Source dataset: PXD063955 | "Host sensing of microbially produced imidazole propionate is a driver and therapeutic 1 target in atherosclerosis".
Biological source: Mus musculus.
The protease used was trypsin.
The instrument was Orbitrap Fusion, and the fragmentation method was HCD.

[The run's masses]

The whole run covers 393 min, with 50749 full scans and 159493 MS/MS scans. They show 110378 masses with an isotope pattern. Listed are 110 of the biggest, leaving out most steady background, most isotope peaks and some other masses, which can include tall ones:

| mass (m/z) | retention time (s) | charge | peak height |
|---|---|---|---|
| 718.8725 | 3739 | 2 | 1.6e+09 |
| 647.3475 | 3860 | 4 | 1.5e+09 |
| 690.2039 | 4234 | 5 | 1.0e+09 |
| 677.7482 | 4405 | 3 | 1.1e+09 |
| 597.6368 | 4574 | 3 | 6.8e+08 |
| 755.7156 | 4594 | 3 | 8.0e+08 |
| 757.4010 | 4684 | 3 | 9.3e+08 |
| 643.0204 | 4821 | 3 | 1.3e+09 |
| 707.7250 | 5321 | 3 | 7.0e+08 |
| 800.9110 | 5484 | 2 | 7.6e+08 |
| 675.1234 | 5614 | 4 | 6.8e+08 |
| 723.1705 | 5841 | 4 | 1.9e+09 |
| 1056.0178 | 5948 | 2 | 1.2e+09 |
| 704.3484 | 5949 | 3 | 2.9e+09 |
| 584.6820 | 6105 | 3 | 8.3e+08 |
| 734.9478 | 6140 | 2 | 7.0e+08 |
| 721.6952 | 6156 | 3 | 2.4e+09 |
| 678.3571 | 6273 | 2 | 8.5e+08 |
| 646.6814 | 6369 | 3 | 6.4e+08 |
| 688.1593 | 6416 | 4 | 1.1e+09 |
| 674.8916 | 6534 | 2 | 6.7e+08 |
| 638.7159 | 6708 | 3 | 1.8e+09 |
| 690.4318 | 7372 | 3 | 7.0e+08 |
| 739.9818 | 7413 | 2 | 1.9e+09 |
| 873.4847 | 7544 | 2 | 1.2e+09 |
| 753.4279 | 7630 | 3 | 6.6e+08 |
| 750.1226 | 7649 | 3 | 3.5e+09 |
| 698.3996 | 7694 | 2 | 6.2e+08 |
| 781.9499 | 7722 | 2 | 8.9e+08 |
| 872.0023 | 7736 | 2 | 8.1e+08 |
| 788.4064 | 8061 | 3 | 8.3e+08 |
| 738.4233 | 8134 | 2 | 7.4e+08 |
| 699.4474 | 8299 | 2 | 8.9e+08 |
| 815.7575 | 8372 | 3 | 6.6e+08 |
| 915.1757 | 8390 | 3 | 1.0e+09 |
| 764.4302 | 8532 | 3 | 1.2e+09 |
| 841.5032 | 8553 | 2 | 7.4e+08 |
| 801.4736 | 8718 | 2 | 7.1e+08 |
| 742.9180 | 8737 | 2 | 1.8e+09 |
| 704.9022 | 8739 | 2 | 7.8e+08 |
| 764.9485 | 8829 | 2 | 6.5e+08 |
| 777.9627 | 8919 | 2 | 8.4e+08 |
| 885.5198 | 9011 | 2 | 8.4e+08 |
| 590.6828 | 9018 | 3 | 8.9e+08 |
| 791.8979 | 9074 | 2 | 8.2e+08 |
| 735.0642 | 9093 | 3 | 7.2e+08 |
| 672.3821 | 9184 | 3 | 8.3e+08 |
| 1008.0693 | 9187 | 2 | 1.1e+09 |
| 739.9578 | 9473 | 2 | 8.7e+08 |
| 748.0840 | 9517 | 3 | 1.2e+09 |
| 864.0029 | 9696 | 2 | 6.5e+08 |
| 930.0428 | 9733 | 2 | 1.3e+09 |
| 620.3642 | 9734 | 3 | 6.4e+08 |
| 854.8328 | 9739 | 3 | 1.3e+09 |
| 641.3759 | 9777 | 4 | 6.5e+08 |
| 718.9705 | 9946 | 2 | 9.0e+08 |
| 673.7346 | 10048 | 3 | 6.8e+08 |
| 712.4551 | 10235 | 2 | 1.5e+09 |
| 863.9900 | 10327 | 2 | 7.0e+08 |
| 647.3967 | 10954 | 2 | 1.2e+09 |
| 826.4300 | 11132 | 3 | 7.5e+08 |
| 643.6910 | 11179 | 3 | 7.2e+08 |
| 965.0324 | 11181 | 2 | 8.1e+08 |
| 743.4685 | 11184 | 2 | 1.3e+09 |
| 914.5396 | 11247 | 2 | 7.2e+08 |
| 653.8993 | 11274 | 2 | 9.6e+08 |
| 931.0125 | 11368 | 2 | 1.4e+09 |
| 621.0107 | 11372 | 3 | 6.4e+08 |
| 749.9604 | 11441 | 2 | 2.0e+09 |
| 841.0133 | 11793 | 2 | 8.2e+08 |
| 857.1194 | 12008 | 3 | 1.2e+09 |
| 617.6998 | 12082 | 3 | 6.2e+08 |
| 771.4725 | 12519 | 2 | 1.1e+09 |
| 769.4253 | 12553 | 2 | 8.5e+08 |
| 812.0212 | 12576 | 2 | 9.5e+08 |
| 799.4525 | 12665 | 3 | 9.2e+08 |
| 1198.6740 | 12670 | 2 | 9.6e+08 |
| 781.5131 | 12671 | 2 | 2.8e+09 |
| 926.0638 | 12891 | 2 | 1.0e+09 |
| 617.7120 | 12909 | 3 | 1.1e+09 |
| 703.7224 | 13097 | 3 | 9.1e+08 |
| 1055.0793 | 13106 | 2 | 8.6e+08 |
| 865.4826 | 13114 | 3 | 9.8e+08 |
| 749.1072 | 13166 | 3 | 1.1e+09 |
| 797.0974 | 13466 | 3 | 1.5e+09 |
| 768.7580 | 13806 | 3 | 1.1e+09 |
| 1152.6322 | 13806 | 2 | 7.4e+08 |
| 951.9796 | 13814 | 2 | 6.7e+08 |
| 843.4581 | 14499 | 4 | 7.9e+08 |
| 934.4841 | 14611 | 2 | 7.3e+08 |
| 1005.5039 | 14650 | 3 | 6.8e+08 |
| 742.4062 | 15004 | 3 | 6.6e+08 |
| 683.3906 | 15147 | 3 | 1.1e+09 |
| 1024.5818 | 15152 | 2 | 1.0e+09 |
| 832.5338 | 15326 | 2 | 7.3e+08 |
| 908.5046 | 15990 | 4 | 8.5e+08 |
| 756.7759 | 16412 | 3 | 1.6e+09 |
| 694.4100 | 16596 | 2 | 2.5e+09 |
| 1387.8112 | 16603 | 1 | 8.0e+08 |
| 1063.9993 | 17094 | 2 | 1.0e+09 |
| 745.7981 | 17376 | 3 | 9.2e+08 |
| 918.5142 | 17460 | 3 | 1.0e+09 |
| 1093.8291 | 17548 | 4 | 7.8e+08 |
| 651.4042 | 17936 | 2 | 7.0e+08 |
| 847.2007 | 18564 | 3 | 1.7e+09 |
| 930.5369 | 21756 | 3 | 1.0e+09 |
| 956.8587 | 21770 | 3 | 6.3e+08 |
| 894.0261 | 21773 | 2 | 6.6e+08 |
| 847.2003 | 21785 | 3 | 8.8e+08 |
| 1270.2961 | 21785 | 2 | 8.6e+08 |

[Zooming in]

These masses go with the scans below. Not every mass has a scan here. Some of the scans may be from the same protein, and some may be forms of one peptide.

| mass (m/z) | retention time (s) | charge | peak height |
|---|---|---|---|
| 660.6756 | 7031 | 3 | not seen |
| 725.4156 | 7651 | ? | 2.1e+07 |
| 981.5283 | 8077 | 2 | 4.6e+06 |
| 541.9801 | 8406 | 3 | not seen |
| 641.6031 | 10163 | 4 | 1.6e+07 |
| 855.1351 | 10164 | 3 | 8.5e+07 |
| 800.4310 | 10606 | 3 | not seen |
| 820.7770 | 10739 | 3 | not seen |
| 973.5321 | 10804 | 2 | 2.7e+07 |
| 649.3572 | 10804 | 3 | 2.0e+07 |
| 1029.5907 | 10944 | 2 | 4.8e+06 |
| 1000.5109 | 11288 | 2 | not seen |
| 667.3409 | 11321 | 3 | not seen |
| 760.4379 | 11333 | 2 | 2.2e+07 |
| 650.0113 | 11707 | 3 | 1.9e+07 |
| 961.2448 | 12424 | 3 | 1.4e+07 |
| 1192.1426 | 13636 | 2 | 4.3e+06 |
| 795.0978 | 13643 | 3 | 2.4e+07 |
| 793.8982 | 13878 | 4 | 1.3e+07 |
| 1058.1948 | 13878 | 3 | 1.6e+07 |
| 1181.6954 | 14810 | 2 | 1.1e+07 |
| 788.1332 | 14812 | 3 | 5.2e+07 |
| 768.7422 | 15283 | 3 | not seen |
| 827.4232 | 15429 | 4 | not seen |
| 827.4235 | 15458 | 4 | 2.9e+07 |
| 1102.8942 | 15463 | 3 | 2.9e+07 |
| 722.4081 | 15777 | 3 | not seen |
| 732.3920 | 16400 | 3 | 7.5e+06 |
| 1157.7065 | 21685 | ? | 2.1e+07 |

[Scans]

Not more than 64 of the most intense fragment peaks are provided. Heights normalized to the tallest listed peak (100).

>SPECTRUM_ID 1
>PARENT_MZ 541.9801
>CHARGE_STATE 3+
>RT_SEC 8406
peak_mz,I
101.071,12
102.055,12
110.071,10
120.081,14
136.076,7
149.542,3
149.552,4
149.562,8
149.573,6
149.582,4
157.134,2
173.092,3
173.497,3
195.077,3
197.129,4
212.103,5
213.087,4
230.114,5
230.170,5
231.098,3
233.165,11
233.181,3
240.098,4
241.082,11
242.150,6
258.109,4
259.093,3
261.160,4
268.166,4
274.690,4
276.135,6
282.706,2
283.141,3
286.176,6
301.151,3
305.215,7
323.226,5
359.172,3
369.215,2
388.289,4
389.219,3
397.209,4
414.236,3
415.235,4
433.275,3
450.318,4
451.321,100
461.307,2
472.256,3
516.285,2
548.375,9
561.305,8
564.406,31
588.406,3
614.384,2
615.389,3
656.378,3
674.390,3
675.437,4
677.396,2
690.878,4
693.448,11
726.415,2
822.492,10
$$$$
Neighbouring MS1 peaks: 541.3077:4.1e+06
Proposed peptide: LFQTALQEEIK[TMTpro]
Confidence in the match: 0.99
Protein: Ras GTPase-activating-like protein IQGAP1 (Iqgap1, Q9JKF1)
Ions assigned: imm Q at 101.071, imm E at 102.055, imm F at 120.081, TA internal at 173.092, QT-18 internal at 212.103, QT internal at 230.114, EE-28 internal at 231.098, a2 at 233.165, QE-18 internal at 240.098, EE-18 internal at 241.082, LQ internal at 242.150, QE internal at 258.109, EE internal at 259.093, b2 at 261.160, TAL-18 internal at 268.166, FQ internal at 276.135, y2^2 at 282.706, QTA-18 internal at 283.141, TAL internal at 286.176, QTA internal at 301.151, cleaved tag at 305.215, b3 at 389.219, QTAL internal at 414.236, y1 at 451.321, b4-18 at 472.256, b5 at 561.305, y2 at 564.406, b6-18 at 656.378, b6 at 674.390, y3-18 at 675.437, y3 at 693.448, y4 at 822.492

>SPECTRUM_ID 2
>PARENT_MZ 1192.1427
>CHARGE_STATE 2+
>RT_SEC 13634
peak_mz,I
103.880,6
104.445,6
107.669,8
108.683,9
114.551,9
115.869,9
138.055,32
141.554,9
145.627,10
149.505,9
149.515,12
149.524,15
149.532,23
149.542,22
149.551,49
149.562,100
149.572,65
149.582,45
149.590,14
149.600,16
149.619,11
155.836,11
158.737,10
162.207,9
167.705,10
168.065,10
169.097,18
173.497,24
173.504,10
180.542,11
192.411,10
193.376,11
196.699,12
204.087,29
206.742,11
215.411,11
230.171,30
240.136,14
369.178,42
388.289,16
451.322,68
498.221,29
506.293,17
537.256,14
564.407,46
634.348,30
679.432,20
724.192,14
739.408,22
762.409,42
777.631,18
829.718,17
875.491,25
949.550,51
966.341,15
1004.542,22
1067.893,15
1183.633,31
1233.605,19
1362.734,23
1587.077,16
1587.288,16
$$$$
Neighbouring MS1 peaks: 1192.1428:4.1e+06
Proposed peptide: [TMTpro]-SNQQLENDLNLMDIK[TMTpro]
Confidence in the match: 0.99
Protein: Ras GTPase-activating-like protein IQGAP1 (Iqgap1, Q9JKF1)
Ions assigned: y1 at 451.322, b2 at 506.293, y2 at 564.407, b3 at 634.348, y3 at 679.432, b4 at 762.409, b5 at 875.491, b6 at 1004.542, parent-17^2 at 1183.633, b8 at 1233.605, y9-17 at 1362.734

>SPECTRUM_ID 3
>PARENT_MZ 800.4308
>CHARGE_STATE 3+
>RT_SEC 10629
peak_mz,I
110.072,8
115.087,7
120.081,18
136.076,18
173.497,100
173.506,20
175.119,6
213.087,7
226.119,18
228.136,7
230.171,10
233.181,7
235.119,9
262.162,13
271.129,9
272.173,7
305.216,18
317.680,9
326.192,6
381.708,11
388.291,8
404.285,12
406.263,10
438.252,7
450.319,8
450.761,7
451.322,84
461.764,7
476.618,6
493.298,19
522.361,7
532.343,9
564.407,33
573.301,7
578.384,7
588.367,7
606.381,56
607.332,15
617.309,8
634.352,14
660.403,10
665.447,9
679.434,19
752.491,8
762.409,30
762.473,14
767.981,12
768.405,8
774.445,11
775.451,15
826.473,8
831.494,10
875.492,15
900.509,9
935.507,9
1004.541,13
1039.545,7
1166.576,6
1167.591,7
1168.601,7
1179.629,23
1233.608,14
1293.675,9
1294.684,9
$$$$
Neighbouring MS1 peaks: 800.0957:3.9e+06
Against scan 2, this peptide measures about 16.00 Da heavier. The peaks in common include that scan's b3, b4, b5, b6, b8, y1, y2 and y3.
Proposed peptide: [TMTpro]-SNQQLENDLNLM[Oxidation]DIK[TMTpro]
Confidence in the match: 0.99
Protein: Ras GTPase-activating-like protein IQGAP1 (Iqgap1, Q9JKF1)
Ions assigned: cleaved tag at 305.216, y1 at 451.322, y5-17^2 at 461.764, y2 at 564.407, b3 at 634.352, y3 at 679.434, b4 at 762.409, y4-64 at 762.473, y4 at 826.473, b5 at 875.492, b6 at 1004.541, b8 at 1233.608
Likely interfering peptide: [TMTpro]-VGAQNFEDVSYESTLK[TMTpro] (3+), giving b3 at 532.343, b4 at 660.403, y4 at 752.491, b5 at 774.445

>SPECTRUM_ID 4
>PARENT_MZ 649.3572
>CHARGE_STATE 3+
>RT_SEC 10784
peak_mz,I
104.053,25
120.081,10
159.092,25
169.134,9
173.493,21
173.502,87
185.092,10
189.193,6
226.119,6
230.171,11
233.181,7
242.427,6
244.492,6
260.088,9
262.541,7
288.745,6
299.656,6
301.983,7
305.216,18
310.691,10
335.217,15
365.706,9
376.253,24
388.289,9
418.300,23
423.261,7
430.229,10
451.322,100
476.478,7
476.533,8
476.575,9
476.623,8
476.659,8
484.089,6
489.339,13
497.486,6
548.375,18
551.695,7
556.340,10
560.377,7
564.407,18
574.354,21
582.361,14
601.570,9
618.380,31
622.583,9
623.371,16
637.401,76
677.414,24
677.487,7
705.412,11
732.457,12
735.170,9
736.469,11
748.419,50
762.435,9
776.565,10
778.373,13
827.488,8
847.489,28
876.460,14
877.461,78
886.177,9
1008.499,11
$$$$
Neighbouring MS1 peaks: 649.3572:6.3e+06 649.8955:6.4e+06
Proposed peptide: [TMTpro]-ALESGDMTTVWK[TMTpro]
Confidence in the match: 0.99
Protein: Ras GTPase-activating-like protein IQGAP1 (Iqgap1, Q9JKF1)
Ions assigned: imm M at 104.053, imm W at 159.092, SGD internal at 260.088, cleaved tag at 305.216, y2-17^2 at 310.691, b1 at 376.253, y1 at 451.322, b2 at 489.339, b3 at 618.380, y2 at 637.401, a4 at 677.414, b4 at 705.412, y3 at 736.469, b5 at 762.435, b6 at 877.461, b7 at 1008.499

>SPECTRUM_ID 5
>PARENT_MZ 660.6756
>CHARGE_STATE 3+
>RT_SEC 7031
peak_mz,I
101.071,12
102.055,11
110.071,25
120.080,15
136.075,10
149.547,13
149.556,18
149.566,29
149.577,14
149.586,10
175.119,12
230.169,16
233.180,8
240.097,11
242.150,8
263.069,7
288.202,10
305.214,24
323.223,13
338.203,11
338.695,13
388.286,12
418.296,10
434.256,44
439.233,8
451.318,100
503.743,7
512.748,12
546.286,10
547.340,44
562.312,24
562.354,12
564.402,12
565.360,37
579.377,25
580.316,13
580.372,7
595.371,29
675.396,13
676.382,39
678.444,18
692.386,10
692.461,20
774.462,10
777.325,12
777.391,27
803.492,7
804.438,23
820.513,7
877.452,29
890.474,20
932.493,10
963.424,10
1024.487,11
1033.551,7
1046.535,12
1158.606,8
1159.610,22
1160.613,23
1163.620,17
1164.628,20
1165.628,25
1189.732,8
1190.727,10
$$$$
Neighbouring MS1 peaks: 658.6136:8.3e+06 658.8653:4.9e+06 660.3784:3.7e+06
Proposed peptide: [TMTpro]-EQLSDM[Oxidation]MM[Oxidation]INK[TMTpro]
Confidence in the match: 0.55
Competing matches: [TMTpro]-EQLSDM[Oxidation]M[Oxidation]MINK[TMTpro] [0.40]
These differ only in where the modification sits.
Protein: Ras GTPase-activating-like protein IQGAP1 (Iqgap1, Q9JKF1)
Ions assigned for the leading candidate: imm Q at 101.071, imm E at 102.055, cleaved tag at 305.214, b1 at 434.256, y1 at 451.318, b2 at 562.312, y2 at 565.360, b3 at 675.396, y3 at 678.444, b5 at 877.452, b6 at 1024.487

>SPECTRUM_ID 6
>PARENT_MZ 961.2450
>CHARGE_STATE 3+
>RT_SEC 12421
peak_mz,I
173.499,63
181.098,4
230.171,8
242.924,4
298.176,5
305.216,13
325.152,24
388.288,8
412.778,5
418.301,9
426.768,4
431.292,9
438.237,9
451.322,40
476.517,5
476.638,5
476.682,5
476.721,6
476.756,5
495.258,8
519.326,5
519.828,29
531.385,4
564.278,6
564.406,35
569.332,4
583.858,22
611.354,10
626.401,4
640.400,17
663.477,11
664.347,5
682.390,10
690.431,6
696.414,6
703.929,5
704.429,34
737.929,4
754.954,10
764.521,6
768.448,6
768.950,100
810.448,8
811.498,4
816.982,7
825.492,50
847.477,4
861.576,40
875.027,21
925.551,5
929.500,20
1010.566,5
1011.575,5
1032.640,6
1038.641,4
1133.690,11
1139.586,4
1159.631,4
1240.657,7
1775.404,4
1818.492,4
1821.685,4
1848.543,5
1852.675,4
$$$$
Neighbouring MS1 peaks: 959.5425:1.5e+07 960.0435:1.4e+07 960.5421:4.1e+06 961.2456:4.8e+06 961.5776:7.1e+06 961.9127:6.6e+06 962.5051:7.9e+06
Proposed peptide: [TMTpro]-SK[TMTpro]VDQIQEIVTGNPTVIK[TMTpro]
Confidence in the match: 0.99
Protein: Ras GTPase-activating-like protein IQGAP1 (Iqgap1, Q9JKF1)
Ions assigned: PTV internal at 298.176, cleaved tag at 305.216, b2^2 at 412.778, y5^2 at 431.292, y1 at 451.322, b4^2 at 519.828, y2 at 564.406, b5^2 at 583.858, b6^2 at 640.400, y3 at 663.477, b7^2 at 704.429, y4 at 764.521, b8^2 at 768.950, b9-17^2 at 816.982, b9^2 at 825.492, y5 at 861.576, b10^2 at 875.027, b11^2 at 925.551, y7 at 1032.640, b4 at 1038.641, y8 at 1133.690

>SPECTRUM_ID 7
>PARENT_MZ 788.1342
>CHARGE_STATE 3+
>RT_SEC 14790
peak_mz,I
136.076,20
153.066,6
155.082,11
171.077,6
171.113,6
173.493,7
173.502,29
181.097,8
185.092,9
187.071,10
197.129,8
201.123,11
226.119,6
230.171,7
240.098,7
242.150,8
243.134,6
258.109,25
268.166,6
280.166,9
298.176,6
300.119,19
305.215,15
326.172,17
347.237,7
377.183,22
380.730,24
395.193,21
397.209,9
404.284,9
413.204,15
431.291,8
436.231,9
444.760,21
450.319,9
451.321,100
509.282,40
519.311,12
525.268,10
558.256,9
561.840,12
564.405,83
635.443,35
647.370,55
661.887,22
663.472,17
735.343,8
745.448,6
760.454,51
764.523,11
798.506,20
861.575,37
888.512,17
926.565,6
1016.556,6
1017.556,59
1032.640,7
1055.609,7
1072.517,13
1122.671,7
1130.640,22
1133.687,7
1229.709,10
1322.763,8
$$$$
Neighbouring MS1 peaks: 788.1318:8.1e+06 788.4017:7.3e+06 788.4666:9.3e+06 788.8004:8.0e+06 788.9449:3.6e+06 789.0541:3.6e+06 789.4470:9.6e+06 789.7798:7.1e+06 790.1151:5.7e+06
Against scan 6, the neutral mass is about 519.33 Da lighter. Recurring here: scan 6's y1, y2, y3, y4, y5, y5^2, y7 and y8. Shifted by that mass: that scan's b4 to 519.311 (b2 here).
Proposed peptide: [TMTpro]-VDQIQEIVTGNPTVIK[TMTpro]
Confidence in the match: 0.99
Protein: Ras GTPase-activating-like protein IQGAP1 (Iqgap1, Q9JKF1)
Ions assigned: VT internal at 201.123, QE-18 internal at 240.098, QI internal at 242.150, EI internal at 243.134, QE internal at 258.109, PTV-18 internal at 280.166, PTV internal at 298.176, cleaved tag at 305.215, b1 at 404.284, y5^2 at 431.291, y1 at 451.321, b2 at 519.311, y2 at 564.405, b3 at 647.370, y3 at 663.472, b4 at 760.454, y4 at 764.523, y5 at 861.575, b5 at 888.512, b6 at 1017.556, y7 at 1032.640, b7 at 1130.640, y8 at 1133.687, b8 at 1229.709

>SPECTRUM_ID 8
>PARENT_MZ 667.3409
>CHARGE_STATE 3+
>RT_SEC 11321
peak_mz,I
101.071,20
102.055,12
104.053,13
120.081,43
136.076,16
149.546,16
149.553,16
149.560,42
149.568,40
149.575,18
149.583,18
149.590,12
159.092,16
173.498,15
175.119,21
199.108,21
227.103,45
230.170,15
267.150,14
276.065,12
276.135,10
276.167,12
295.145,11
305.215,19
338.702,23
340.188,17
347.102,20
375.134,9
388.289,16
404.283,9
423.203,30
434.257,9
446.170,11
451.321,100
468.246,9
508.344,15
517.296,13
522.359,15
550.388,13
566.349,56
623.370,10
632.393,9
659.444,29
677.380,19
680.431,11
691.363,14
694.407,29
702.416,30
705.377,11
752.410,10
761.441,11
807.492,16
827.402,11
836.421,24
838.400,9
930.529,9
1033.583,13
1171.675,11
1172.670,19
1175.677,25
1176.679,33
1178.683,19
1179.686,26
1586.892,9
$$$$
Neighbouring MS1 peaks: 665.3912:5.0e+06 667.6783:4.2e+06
Proposed peptide: FFQVAC[Carbamidomethyl]DVPELQDK[TMTpro]
Confidence in the match: 0.99
Protein: Ras GTPase-activating-like protein IQGAP1 (Iqgap1, Q9JKF1)
Ions assigned: imm Q at 101.071, imm E at 102.055, imm F at 120.081, a2 at 267.150, b2 at 295.145, cleaved tag at 305.215, y3-18^2 at 338.702, PEL internal at 340.188, AC[Carbamidomethyl]D internal at 347.102, C[Carbamidomethyl]DV internal at 375.134, b3 at 423.203, VAC[Carbamidomethyl]D internal at 446.170, y1 at 451.321, PELQ internal at 468.246, y6^2 at 517.296, y2 at 566.349, y3-17 at 677.380, y3 at 694.407, y4 at 807.492, y6 at 1033.583

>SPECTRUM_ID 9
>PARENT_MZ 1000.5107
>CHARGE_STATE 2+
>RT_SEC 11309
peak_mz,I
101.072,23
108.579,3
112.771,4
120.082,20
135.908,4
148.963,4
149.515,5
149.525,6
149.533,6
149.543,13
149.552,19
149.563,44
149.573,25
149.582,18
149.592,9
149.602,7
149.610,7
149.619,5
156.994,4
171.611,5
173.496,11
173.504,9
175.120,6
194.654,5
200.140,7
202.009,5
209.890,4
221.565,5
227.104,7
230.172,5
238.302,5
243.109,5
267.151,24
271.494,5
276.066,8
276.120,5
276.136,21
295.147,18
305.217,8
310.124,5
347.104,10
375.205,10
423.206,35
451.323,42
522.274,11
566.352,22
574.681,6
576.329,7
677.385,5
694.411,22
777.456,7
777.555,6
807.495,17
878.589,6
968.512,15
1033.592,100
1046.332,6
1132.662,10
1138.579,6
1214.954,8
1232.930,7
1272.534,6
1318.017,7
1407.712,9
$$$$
Same neutral mass as scan 8, at another charge and at about the same time. Recurring here: that scan's b2, b3, y1, y2, y3, y4 and y6.
Proposed peptide: FFQVAC[Carbamidomethyl]DVPELQDK[TMTpro]
Confidence in the match: 0.99
Protein: Ras GTPase-activating-like protein IQGAP1 (Iqgap1, Q9JKF1)
Ions assigned: imm Q at 101.072, imm F at 120.082, PE internal at 227.104, a2 at 267.151, C[Carbamidomethyl]D internal at 276.066, FQ internal at 276.136, b2 at 295.147, cleaved tag at 305.217, AC[Carbamidomethyl]D internal at 347.104, FQV internal at 375.205, b3 at 423.206, y1 at 451.323, b4 at 522.274, y2 at 566.352, y3-17 at 677.385, y3 at 694.411, y4 at 807.495, y6 at 1033.592, y7 at 1132.662, y9 at 1407.712

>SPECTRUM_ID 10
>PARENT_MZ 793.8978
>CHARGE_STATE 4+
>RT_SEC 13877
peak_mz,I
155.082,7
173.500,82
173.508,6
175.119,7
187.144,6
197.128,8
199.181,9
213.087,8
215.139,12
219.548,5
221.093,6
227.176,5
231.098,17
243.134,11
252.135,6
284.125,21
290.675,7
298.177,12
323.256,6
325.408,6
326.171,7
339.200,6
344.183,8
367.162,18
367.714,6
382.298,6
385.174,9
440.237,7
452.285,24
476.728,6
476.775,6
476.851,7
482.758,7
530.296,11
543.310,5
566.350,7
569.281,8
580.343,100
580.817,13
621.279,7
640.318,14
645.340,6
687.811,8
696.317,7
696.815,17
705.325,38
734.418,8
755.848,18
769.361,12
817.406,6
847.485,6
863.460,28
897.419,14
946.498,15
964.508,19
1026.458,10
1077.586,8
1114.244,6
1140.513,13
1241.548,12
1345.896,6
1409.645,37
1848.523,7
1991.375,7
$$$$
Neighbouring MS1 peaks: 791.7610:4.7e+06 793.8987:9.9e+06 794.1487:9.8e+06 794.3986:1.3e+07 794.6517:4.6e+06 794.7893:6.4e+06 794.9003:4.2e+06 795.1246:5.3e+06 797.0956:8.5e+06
Proposed peptide: [TMTpro]-FQPGETLTEILETPATNEQEAEHQR
Confidence in the match: 0.99
Protein: Ras GTPase-activating-like protein IQGAP1 (Iqgap1, Q9JKF1)
Ions assigned: PG internal at 155.082, y1 at 175.119, TL-28 internal at 187.144, TL-18 internal at 197.128, IL-28 internal at 199.181, ET-18 internal at 213.087, TL internal at 215.139, IL internal at 227.176, ET internal at 231.098, EI internal at 243.134, PGE internal at 284.125, ETL-18 internal at 326.171, ETL internal at 344.183, PGET internal at 385.174, y3 at 440.237, b1 at 452.285, y4 at 569.281, b2 at 580.343, y10^2 at 621.279, y5 at 640.318, y12-18^2 at 696.317, y12-17^2 at 696.815, y12^2 at 705.325, b4 at 734.418, y13^2 at 755.848, y6 at 769.361, b5 at 863.460, y7 at 897.419, b6-18 at 946.498, b6 at 964.508, y8 at 1026.458, b7 at 1077.586, y9 at 1140.513, y10 at 1241.548, y12 at 1409.645

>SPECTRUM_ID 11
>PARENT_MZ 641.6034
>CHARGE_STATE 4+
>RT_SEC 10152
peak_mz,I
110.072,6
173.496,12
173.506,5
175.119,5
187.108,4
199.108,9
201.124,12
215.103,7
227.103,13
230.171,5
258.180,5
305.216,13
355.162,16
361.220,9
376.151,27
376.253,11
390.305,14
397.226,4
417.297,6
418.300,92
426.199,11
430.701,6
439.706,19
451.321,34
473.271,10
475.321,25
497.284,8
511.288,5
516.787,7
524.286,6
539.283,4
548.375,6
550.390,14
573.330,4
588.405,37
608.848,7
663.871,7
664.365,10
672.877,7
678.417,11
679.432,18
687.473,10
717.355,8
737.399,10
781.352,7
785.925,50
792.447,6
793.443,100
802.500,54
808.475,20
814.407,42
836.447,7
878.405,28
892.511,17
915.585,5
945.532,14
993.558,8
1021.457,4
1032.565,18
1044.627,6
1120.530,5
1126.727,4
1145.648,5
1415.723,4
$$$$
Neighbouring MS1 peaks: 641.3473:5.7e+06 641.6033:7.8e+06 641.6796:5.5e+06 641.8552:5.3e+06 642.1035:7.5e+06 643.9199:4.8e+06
Proposed peptide: [TMTpro]-LPYDVTPEQALSHEEVK[TMTpro]
Confidence in the match: 0.99
Protein: Ras GTPase-activating-like protein IQGAP1 (Iqgap1, Q9JKF1)
Ions assigned: imm H at 110.072, DV-28 internal at 187.108, TP internal at 199.108, VT internal at 201.124, DV internal at 215.103, PE internal at 227.103, cleaved tag at 305.216, PEQ internal at 355.162, PYD internal at 376.151, a1 at 390.305, b1 at 418.300, PEQA internal at 426.199, y1 at 451.321, y5^2 at 473.271, y6^2 at 516.787, y11^3 at 524.286, PEQAL internal at 539.283, y2 at 550.390, y7^2 at 573.330, y8^2 at 608.848, y9-18^2 at 663.871, y9-17^2 at 664.365, y9^2 at 672.877, b3 at 678.417, y3 at 679.432, y10^2 at 737.399, y11^2 at 785.925, b4 at 793.443, y4 at 808.475, y12^2 at 836.447, b5 at 892.511, y5 at 945.532, b6 at 993.558, y6 at 1032.565, y7 at 1145.648
Likely interfering peptide: [TMTpro]-AVLVDLEPGTM[Oxidation]DSVR (3+), giving y1 at 175.119, y3 at 361.220, b2 at 475.321, b3 at 588.405, b4 at 687.473, y7 at 781.352, b5 at 802.500, y8 at 878.405, b6 at 915.585, b7 at 1044.627, y10 at 1120.530

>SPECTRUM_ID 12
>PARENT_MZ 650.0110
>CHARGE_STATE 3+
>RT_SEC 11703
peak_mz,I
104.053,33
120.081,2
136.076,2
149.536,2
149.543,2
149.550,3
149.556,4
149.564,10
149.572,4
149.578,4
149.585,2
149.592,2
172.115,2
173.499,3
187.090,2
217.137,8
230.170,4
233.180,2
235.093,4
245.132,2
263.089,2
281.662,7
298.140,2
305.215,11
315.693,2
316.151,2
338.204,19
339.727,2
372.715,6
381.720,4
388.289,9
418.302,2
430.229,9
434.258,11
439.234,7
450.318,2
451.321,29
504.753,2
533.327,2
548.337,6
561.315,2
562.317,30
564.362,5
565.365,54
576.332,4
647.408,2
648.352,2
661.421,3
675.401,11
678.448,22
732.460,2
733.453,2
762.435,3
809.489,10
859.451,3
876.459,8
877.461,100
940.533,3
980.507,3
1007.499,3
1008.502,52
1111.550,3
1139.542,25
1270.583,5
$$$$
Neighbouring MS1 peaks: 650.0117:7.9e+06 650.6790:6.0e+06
Proposed peptide: [TMTpro]-EQLSDMMMINK[TMTpro]
Confidence in the match: 0.99
Protein: Ras GTPase-activating-like protein IQGAP1 (Iqgap1, Q9JKF1)
Ions assigned: imm M at 104.053, MI-28 internal at 217.137, MM-28 internal at 235.093, MI internal at 245.132, MM internal at 263.089, LSD-18 internal at 298.140, cleaved tag at 305.215, LSD internal at 316.151, y3^2 at 339.727, b1 at 434.258, y1 at 451.321, y2-17 at 548.337, b2 at 562.317, y2 at 565.365, a3 at 647.408, y3-17 at 661.421, b3 at 675.401, y3 at 678.448, b4 at 762.435, y4 at 809.489, b5-18 at 859.451, b5 at 877.461, y5 at 940.533, a6 at 980.507, b6 at 1008.502, a7 at 1111.550, b7 at 1139.542, b8 at 1270.583

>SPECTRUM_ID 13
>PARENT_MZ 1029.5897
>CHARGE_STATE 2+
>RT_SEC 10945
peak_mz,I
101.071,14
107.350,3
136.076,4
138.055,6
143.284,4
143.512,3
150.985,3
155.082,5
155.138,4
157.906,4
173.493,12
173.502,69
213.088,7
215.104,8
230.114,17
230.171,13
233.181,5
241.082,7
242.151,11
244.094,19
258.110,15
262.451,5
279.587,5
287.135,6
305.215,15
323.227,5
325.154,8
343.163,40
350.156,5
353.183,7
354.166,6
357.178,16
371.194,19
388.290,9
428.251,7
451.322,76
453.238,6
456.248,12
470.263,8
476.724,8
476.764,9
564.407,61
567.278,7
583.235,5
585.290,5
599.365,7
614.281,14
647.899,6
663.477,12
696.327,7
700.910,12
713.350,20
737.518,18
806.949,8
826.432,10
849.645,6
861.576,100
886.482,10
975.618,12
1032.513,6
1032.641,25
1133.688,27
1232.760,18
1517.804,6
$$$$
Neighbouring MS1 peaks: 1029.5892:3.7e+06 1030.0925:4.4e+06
Compared with scan 7, this peptide measures about 304.22 Da lighter. Recurring here: that scan's y1, y2, y3, y5, y7 and y8. Moved by the same mass: scan 7's b3 to 343.163, b4 to 456.248, b6 to 713.350, b7 to 826.432.
Proposed peptide: VDQIQEIVTGNPTVIK[TMTpro]
Confidence in the match: 0.99
Protein: Ras GTPase-activating-like protein IQGAP1 (Iqgap1, Q9JKF1)
Ions assigned: imm Q at 101.071, b2 at 215.104, QE-28 internal at 230.114, QI internal at 242.151, DQ internal at 244.094, QE internal at 258.110, cleaved tag at 305.215, b3-18 at 325.154, b3 at 343.163, IQE-18 internal at 353.183, DQI internal at 357.178, IQE internal at 371.194, a4 at 428.251, y1 at 451.322, b4 at 456.248, QEIV internal at 470.263, y2 at 564.407, b5-17 at 567.278, y3 at 663.477, b6-17 at 696.327, b6 at 713.350, b7 at 826.432, y5 at 861.576, y6 at 975.618, y7 at 1032.641, y8 at 1133.688, y9 at 1232.760

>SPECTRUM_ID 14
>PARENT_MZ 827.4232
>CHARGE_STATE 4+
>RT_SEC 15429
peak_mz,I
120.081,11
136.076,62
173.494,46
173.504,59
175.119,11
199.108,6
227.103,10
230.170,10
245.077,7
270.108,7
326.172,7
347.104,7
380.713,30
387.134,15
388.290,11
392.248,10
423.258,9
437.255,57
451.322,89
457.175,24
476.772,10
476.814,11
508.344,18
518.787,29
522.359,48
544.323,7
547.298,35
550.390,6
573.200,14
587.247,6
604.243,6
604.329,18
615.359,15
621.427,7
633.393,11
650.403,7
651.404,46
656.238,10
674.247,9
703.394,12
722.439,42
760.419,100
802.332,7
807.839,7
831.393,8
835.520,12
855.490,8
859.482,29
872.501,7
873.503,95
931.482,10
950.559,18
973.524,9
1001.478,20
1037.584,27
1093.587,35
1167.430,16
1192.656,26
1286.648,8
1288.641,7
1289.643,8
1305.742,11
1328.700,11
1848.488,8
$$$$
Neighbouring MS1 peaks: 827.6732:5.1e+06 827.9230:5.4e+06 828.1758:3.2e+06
Proposed peptide: [TMTpro]-SPDVGLYGVIPEC[Carbamidomethyl]GETYQSDLAEAK[TMTpro]
Confidence in the match: 0.99
Protein: Ras GTPase-activating-like protein IQGAP1 (Iqgap1, Q9JKF1)
Ions assigned: imm Y at 136.076, PE-28 internal at 199.108, PE internal at 227.103, EC[Carbamidomethyl]G internal at 347.104, PEC[Carbamidomethyl] internal at 387.134, b1 at 392.248, y1 at 451.322, y2 at 522.359, PEC[Carbamidomethyl]GE internal at 573.200, b3 at 604.329, y3-18 at 633.393, y3 at 651.404, PEC[Carbamidomethyl]GET internal at 674.247, b4 at 703.394, y4 at 722.439, b5 at 760.419, y5 at 835.520, b6-18 at 855.490, b6 at 873.503, y6 at 950.559, y15^2 at 1001.478, y7 at 1037.584, b8 at 1093.587, b9 at 1192.656, b10 at 1305.742, y9 at 1328.700

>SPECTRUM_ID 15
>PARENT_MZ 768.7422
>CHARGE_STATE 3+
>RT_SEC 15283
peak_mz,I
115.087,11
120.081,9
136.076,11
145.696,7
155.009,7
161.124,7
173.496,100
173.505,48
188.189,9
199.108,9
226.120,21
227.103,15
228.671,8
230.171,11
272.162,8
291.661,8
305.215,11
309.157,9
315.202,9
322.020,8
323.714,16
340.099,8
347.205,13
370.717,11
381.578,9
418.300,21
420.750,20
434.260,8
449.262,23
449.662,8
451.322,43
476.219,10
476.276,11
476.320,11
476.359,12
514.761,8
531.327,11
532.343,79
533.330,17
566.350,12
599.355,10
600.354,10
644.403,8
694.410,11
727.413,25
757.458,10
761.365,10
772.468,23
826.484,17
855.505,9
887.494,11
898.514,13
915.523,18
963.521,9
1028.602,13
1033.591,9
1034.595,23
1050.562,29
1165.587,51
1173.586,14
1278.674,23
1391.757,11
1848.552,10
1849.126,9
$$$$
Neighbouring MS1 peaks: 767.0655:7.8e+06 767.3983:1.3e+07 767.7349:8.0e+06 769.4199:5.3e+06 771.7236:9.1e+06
Relative to scan 9, this peptide measures about 304.20 Da heavier. The peaks in common include that scan's y1, y2, y3 and y6. Shifted by that mass: scan 9's b2 to 599.355, b3 to 727.413, b4 to 826.484.
Proposed peptide: [TMTpro]-FFQVAC[Carbamidomethyl]DVPELQDK[TMTpro]
Confidence in the match: 0.90
Protein: Ras GTPase-activating-like protein IQGAP1 (Iqgap1, Q9JKF1)
Ions assigned: imm F at 120.081, cleaved tag at 305.215, y1 at 451.322, y2 at 566.350, b2 at 599.355, y3 at 694.410, b3 at 727.413, b4 at 826.484, y6 at 1033.591
Likely interfering peptide: [TMTpro]-LNPQTGLIDYDQLALTAR (3+), giving y3 at 347.205, y5 at 531.327, b2 at 532.343, b4 at 757.458, y7 at 772.468, y8 at 887.494, b6 at 915.523, y9 at 1050.562, y10 at 1165.587, y11 at 1278.674, y12 at 1391.757

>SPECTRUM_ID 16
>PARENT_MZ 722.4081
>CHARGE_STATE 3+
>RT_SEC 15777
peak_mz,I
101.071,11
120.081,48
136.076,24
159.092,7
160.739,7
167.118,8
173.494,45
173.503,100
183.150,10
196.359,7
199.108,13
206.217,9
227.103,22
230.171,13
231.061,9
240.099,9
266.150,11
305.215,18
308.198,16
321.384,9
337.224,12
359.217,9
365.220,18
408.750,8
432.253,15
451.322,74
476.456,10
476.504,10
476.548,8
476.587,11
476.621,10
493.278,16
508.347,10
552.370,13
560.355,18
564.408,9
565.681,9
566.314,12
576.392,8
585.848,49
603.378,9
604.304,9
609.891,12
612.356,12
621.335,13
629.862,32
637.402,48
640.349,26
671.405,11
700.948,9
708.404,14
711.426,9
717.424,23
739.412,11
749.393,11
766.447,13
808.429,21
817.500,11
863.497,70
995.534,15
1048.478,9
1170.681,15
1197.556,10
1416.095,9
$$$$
Proposed peptide: QQPPAVQFVPPLPEWK[TMTpro]
Confidence in the match: 0.90
Protein: Lysine-specific histone demethylase 1A (Kdm1a, Q6ZQ88)
Ions assigned: a1 at 101.071, imm F at 120.081, imm W at 159.092, b2-17 at 240.099, PPA internal at 266.150, cleaved tag at 305.215, PPL internal at 308.198, PPAV internal at 365.220, y4^2 at 432.253, y1 at 451.322, PPAVQ internal at 493.278, y7^2 at 585.848, b6 at 621.335, y2 at 637.402, PPAVQF internal at 640.349, b7 at 749.393, y3 at 766.447, y4 at 863.497, b9 at 995.534, y7 at 1170.681

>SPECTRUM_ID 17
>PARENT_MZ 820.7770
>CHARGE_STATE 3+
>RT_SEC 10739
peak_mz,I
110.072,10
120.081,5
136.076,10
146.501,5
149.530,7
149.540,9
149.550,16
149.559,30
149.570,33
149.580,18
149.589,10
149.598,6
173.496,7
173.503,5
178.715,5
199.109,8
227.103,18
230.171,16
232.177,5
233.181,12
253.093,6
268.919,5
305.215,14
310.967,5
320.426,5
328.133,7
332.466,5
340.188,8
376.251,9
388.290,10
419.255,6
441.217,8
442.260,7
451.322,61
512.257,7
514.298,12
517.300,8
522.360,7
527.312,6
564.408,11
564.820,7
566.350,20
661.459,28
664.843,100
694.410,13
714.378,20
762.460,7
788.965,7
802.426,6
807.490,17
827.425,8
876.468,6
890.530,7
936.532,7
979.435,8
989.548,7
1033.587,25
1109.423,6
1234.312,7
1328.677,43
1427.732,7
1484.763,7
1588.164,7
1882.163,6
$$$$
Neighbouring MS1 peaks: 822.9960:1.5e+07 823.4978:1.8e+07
Relative to scan 15, this peptide measures about 156.10 Da heavier. The peaks in common include scan 15's y1, y2, y3 and y6.
Proposed peptide: [TMTpro]-RFFQVAC[Carbamidomethyl]DVPELQDK[TMTpro]
Confidence in the match: 0.99
Protein: Ras GTPase-activating-like protein IQGAP1 (Iqgap1, Q9JKF1)
Ions assigned: imm F at 120.081, PE-28 internal at 199.109, PE internal at 227.103, cleaved tag at 305.215, PEL internal at 340.188, b4^2 at 442.260, y1 at 451.322, y6^2 at 517.300, b6^2 at 527.312, y2 at 566.350, b8^2 at 664.843, y3 at 694.410, b9^2 at 714.378, y4 at 807.490, b11^2 at 827.425, y5 at 936.532, y6 at 1033.587, b8 at 1328.677, b9 at 1427.732

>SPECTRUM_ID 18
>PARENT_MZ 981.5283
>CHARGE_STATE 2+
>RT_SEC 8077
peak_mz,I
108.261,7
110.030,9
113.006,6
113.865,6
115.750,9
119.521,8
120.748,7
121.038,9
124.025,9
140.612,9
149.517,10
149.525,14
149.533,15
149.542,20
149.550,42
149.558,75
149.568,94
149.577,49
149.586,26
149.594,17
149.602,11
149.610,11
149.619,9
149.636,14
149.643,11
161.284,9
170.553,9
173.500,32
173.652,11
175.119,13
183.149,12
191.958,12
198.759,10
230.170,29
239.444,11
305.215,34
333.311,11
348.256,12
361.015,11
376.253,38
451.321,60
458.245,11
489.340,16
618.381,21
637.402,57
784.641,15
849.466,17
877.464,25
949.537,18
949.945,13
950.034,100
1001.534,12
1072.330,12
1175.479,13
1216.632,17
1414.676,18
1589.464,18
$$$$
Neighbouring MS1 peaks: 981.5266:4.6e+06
Compared with scan 4, this peptide measures about 15.99 Da heavier. Shared peaks include scan 4's b1, b2, b3, b6, y1 and y2.
Proposed peptide: [TMTpro]-ALESGDM[Oxidation]TTVWK[TMTpro]
Confidence in the match: 0.99
Protein: Ras GTPase-activating-like protein IQGAP1 (Iqgap1, Q9JKF1)
Ions assigned: cleaved tag at 305.215, a1 at 348.256, b1 at 376.253, y1 at 451.321, b2 at 489.340, b3 at 618.381, y2 at 637.402, a6 at 849.466, b6 at 877.464, parent-64^2 at 949.537

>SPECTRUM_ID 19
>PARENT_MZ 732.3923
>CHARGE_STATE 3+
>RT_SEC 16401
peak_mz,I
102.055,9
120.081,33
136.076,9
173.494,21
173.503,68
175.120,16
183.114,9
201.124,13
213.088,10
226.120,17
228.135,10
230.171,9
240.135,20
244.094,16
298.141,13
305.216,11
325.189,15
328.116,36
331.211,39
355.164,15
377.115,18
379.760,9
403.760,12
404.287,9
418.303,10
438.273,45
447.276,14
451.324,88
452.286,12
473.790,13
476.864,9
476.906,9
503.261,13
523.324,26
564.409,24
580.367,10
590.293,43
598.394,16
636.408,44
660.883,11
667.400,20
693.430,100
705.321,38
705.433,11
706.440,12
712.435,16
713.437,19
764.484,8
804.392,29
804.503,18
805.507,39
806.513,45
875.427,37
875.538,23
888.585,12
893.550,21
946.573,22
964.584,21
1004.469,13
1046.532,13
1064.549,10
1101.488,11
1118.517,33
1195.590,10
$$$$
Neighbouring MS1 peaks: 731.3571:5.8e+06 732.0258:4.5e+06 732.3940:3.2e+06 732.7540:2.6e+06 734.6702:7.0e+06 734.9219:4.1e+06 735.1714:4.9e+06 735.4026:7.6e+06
Proposed peptide: [TMTpro]-FALGISAINEAVDSGDVGR
Confidence in the match: 0.99
Protein: Ras GTPase-activating-like protein IQGAP1 (Iqgap1, Q9JKF1)
Ions assigned: imm E at 102.055, imm F at 120.081, y1 at 175.120, IS-18 internal at 183.114, IS internal at 201.124, IN internal at 228.135, NE internal at 244.094, cleaved tag at 305.216, y3 at 331.211, b1 at 452.286, y5 at 503.261, b2 at 523.324, y6 at 590.293, b3 at 636.408, b4 at 693.430, y7 at 705.321, y8 at 804.392, b5 at 806.513, y9 at 875.427, b6-18 at 875.538, b6 at 893.550, b7-18 at 946.573, b7 at 964.584, y10 at 1004.469, y11-17 at 1101.488, y11 at 1118.517

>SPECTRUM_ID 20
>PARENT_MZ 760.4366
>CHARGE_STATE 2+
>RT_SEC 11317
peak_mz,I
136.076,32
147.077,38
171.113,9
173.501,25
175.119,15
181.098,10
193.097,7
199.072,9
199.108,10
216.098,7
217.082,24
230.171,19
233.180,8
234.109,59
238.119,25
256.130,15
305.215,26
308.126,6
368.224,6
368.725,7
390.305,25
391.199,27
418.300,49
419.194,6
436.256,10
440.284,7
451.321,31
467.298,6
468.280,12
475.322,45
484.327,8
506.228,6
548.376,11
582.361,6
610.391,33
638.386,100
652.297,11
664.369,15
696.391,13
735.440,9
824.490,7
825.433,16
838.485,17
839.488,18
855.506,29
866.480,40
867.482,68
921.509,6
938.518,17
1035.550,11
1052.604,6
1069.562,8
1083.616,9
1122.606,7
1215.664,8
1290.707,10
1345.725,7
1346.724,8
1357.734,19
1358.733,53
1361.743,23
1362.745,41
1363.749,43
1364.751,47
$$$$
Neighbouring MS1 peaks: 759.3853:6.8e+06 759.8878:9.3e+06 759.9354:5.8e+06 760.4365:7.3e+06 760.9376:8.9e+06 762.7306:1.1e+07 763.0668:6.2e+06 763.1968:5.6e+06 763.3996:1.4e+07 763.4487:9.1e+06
Proposed peptide: [TMTpro]-YLDELMK[TMTpro]
Confidence in the match: 0.90
Protein: Ras GTPase-activating-like protein IQGAP1 (Iqgap1, Q9JKF1)
Ions assigned: imm Y at 136.076, cleaved tag at 305.215, a1 at 440.284, y1 at 451.321, b1 at 468.280, y2 at 582.361, b3 at 696.391, y4 at 824.490, b4 at 825.433, y5-18 at 921.509, b5 at 938.518, y6 at 1052.604, b6 at 1069.562
Likely interfering peptide: [TMTpro]-MIDLSGNPVLR (2+), giving y1 at 175.119, y4 at 484.327, b3 at 664.369, y8 at 855.506, b7 at 1035.550, y10 at 1083.616

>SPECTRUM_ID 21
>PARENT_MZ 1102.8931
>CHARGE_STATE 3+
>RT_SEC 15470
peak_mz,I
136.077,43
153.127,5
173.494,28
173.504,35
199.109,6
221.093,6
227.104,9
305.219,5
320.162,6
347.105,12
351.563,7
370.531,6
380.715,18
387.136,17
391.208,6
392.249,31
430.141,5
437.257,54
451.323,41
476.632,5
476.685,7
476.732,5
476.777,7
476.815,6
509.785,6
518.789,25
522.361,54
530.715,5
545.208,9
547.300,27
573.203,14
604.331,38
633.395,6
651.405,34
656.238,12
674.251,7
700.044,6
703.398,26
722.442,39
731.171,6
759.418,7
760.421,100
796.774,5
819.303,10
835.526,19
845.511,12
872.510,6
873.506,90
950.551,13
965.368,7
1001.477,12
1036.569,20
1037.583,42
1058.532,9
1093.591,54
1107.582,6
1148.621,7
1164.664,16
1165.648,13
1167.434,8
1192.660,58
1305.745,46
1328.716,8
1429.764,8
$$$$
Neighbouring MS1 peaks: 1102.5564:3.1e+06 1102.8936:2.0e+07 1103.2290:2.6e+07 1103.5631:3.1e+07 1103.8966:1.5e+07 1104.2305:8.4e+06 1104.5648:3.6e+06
Same neutral mass as scan 14, at another charge. Shared peaks include scan 14's y2, y3, y4, y5, y6, y7, y9 and y15^2.
Proposed peptide: [TMTpro]-SPDVGLYGVIPEC[Carbamidomethyl]GETYQSDLAEAK[TMTpro]
Confidence in the match: 0.99
Protein: Ras GTPase-activating-like protein IQGAP1 (Iqgap1, Q9JKF1)
Ions assigned: imm Y at 136.077, PE-28 internal at 199.109, YG internal at 221.093, PE internal at 227.104, cleaved tag at 305.219, YGV internal at 320.162, EC[Carbamidomethyl]G internal at 347.105, PEC[Carbamidomethyl] internal at 387.136, b1 at 392.249, y1 at 451.323, y2 at 522.361, PEC[Carbamidomethyl]GE internal at 573.203, b3 at 604.331, y3-18 at 633.395, y3 at 651.405, PEC[Carbamidomethyl]GET internal at 674.251, b4 at 703.398, y4 at 722.442, b5 at 760.421, y5 at 835.526, a6 at 845.511, b6 at 873.506, y6 at 950.551, y15^2 at 1001.477, b7 at 1036.569, y7 at 1037.583, b8 at 1093.591, y8-17 at 1148.621, a9 at 1164.664, y8 at 1165.648, b9 at 1192.660, b10 at 1305.745, y9 at 1328.716, y10 at 1429.764

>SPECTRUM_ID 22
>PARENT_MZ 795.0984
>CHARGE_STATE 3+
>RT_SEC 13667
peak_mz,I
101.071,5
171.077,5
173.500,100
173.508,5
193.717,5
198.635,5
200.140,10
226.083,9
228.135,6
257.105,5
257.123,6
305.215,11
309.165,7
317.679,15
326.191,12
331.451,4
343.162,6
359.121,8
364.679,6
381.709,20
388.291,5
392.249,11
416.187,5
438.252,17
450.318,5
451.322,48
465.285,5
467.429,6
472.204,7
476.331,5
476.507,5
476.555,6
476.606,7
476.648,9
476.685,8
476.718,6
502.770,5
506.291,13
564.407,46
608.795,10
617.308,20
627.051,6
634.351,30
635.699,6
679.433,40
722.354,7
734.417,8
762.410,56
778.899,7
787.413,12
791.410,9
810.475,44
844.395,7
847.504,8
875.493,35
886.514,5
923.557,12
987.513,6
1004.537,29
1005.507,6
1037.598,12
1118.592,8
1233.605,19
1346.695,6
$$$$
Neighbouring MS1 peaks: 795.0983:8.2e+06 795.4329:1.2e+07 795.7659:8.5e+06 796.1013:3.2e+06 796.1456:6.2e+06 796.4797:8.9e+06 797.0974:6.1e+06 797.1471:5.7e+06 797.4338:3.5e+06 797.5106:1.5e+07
Same neutral mass as scan 2, at another charge. Shared peaks include that scan's b3, b4, b5, b6, b8, y1, y2 and y3.
Proposed peptide: [TMTpro]-SNQQLENDLNLMDIK[TMTpro]
Confidence in the match: 0.99
Protein: Ras GTPase-activating-like protein IQGAP1 (Iqgap1, Q9JKF1)
Ions assigned: imm Q at 101.071, LN-28 internal at 200.140, LN internal at 228.135, QQ internal at 257.123, cleaved tag at 305.215, NDL internal at 343.162, END internal at 359.121, b1 at 392.249, y1 at 451.322, LEND internal at 472.204, b2 at 506.291, y2 at 564.407, b3 at 634.351, y3 at 679.433, a4 at 734.417, b4 at 762.410, y4 at 810.475, a5 at 847.504, b5 at 875.493, y5 at 923.557, b6-17 at 987.513, b6 at 1004.537, y6 at 1037.598, b8 at 1233.605, b9 at 1346.695

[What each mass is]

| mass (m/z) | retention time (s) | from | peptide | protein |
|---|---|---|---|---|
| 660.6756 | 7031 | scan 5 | [TMTpro]-EQLSDM[Oxidation]MM[Oxidation]INK[TMTpro] (site uncertain) | Iqgap1 |
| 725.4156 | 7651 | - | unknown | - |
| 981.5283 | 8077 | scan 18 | [TMTpro]-ALESGDM[Oxidation]TTVWK[TMTpro] | Iqgap1 |
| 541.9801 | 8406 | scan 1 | LFQTALQEEIK[TMTpro] | Iqgap1 |
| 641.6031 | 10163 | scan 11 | [TMTpro]-LPYDVTPEQALSHEEVK[TMTpro] | Iqgap1 |
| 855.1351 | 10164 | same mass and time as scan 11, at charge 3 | [TMTpro]-LPYDVTPEQALSHEEVK[TMTpro] | Iqgap1 |
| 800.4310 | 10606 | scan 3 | [TMTpro]-SNQQLENDLNLM[Oxidation]DIK[TMTpro] | Iqgap1 |
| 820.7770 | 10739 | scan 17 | [TMTpro]-RFFQVAC[Carbamidomethyl]DVPELQDK[TMTpro] | Iqgap1 |
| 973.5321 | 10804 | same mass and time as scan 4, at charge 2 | [TMTpro]-ALESGDMTTVWK[TMTpro] | Iqgap1 |
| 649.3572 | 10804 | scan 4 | [TMTpro]-ALESGDMTTVWK[TMTpro] | Iqgap1 |
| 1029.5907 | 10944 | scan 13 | VDQIQEIVTGNPTVIK[TMTpro] | Iqgap1 |
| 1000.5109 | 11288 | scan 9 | FFQVAC[Carbamidomethyl]DVPELQDK[TMTpro] | Iqgap1 |
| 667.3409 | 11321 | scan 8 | FFQVAC[Carbamidomethyl]DVPELQDK[TMTpro] | Iqgap1 |
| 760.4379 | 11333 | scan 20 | [TMTpro]-YLDELMK[TMTpro] | Iqgap1 |
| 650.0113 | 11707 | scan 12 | [TMTpro]-EQLSDMMMINK[TMTpro] | Iqgap1 |
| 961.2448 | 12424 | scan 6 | [TMTpro]-SK[TMTpro]VDQIQEIVTGNPTVIK[TMTpro] | Iqgap1 |
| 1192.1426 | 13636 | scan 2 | [TMTpro]-SNQQLENDLNLMDIK[TMTpro] | Iqgap1 |
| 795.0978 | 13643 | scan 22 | [TMTpro]-SNQQLENDLNLMDIK[TMTpro] | Iqgap1 |
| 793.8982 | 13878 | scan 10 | [TMTpro]-FQPGETLTEILETPATNEQEAEHQR | Iqgap1 |
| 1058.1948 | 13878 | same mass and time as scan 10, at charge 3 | [TMTpro]-FQPGETLTEILETPATNEQEAEHQR | Iqgap1 |
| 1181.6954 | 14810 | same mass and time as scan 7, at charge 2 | [TMTpro]-VDQIQEIVTGNPTVIK[TMTpro] | Iqgap1 |
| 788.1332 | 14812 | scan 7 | [TMTpro]-VDQIQEIVTGNPTVIK[TMTpro] | Iqgap1 |
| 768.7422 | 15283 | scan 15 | [TMTpro]-FFQVAC[Carbamidomethyl]DVPELQDK[TMTpro] | Iqgap1 |
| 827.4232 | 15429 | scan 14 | [TMTpro]-SPDVGLYGVIPEC[Carbamidomethyl]GETYQSDLAEAK[TMTpro] | Iqgap1 |
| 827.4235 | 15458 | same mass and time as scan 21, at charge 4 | [TMTpro]-SPDVGLYGVIPEC[Carbamidomethyl]GETYQSDLAEAK[TMTpro] | Iqgap1 |
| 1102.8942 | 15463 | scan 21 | [TMTpro]-SPDVGLYGVIPEC[Carbamidomethyl]GETYQSDLAEAK[TMTpro] | Iqgap1 |
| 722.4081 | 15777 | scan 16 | QQPPAVQFVPPLPEWK[TMTpro] | Kdm1a |
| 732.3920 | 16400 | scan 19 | [TMTpro]-FALGISAINEAVDSGDVGR | Iqgap1 |
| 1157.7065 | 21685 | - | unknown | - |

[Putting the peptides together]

- Scans 1, 2, 3, 4, 5, 6, 7, 8, 9, 10, 11, 12, 13, 14, 15, 17, 18, 19, 20, 21 and 22: 13 peptides of Ras GTPase-activating-like protein IQGAP1 (Iqgap1, Q9JKF1). These scans cover residues 466-477, 497-503, 623-641, 648-672, 902-916, 943-953, 1025-1053, 1112-1128, 1264-1278 and 1398-1422 of its 1657 residues.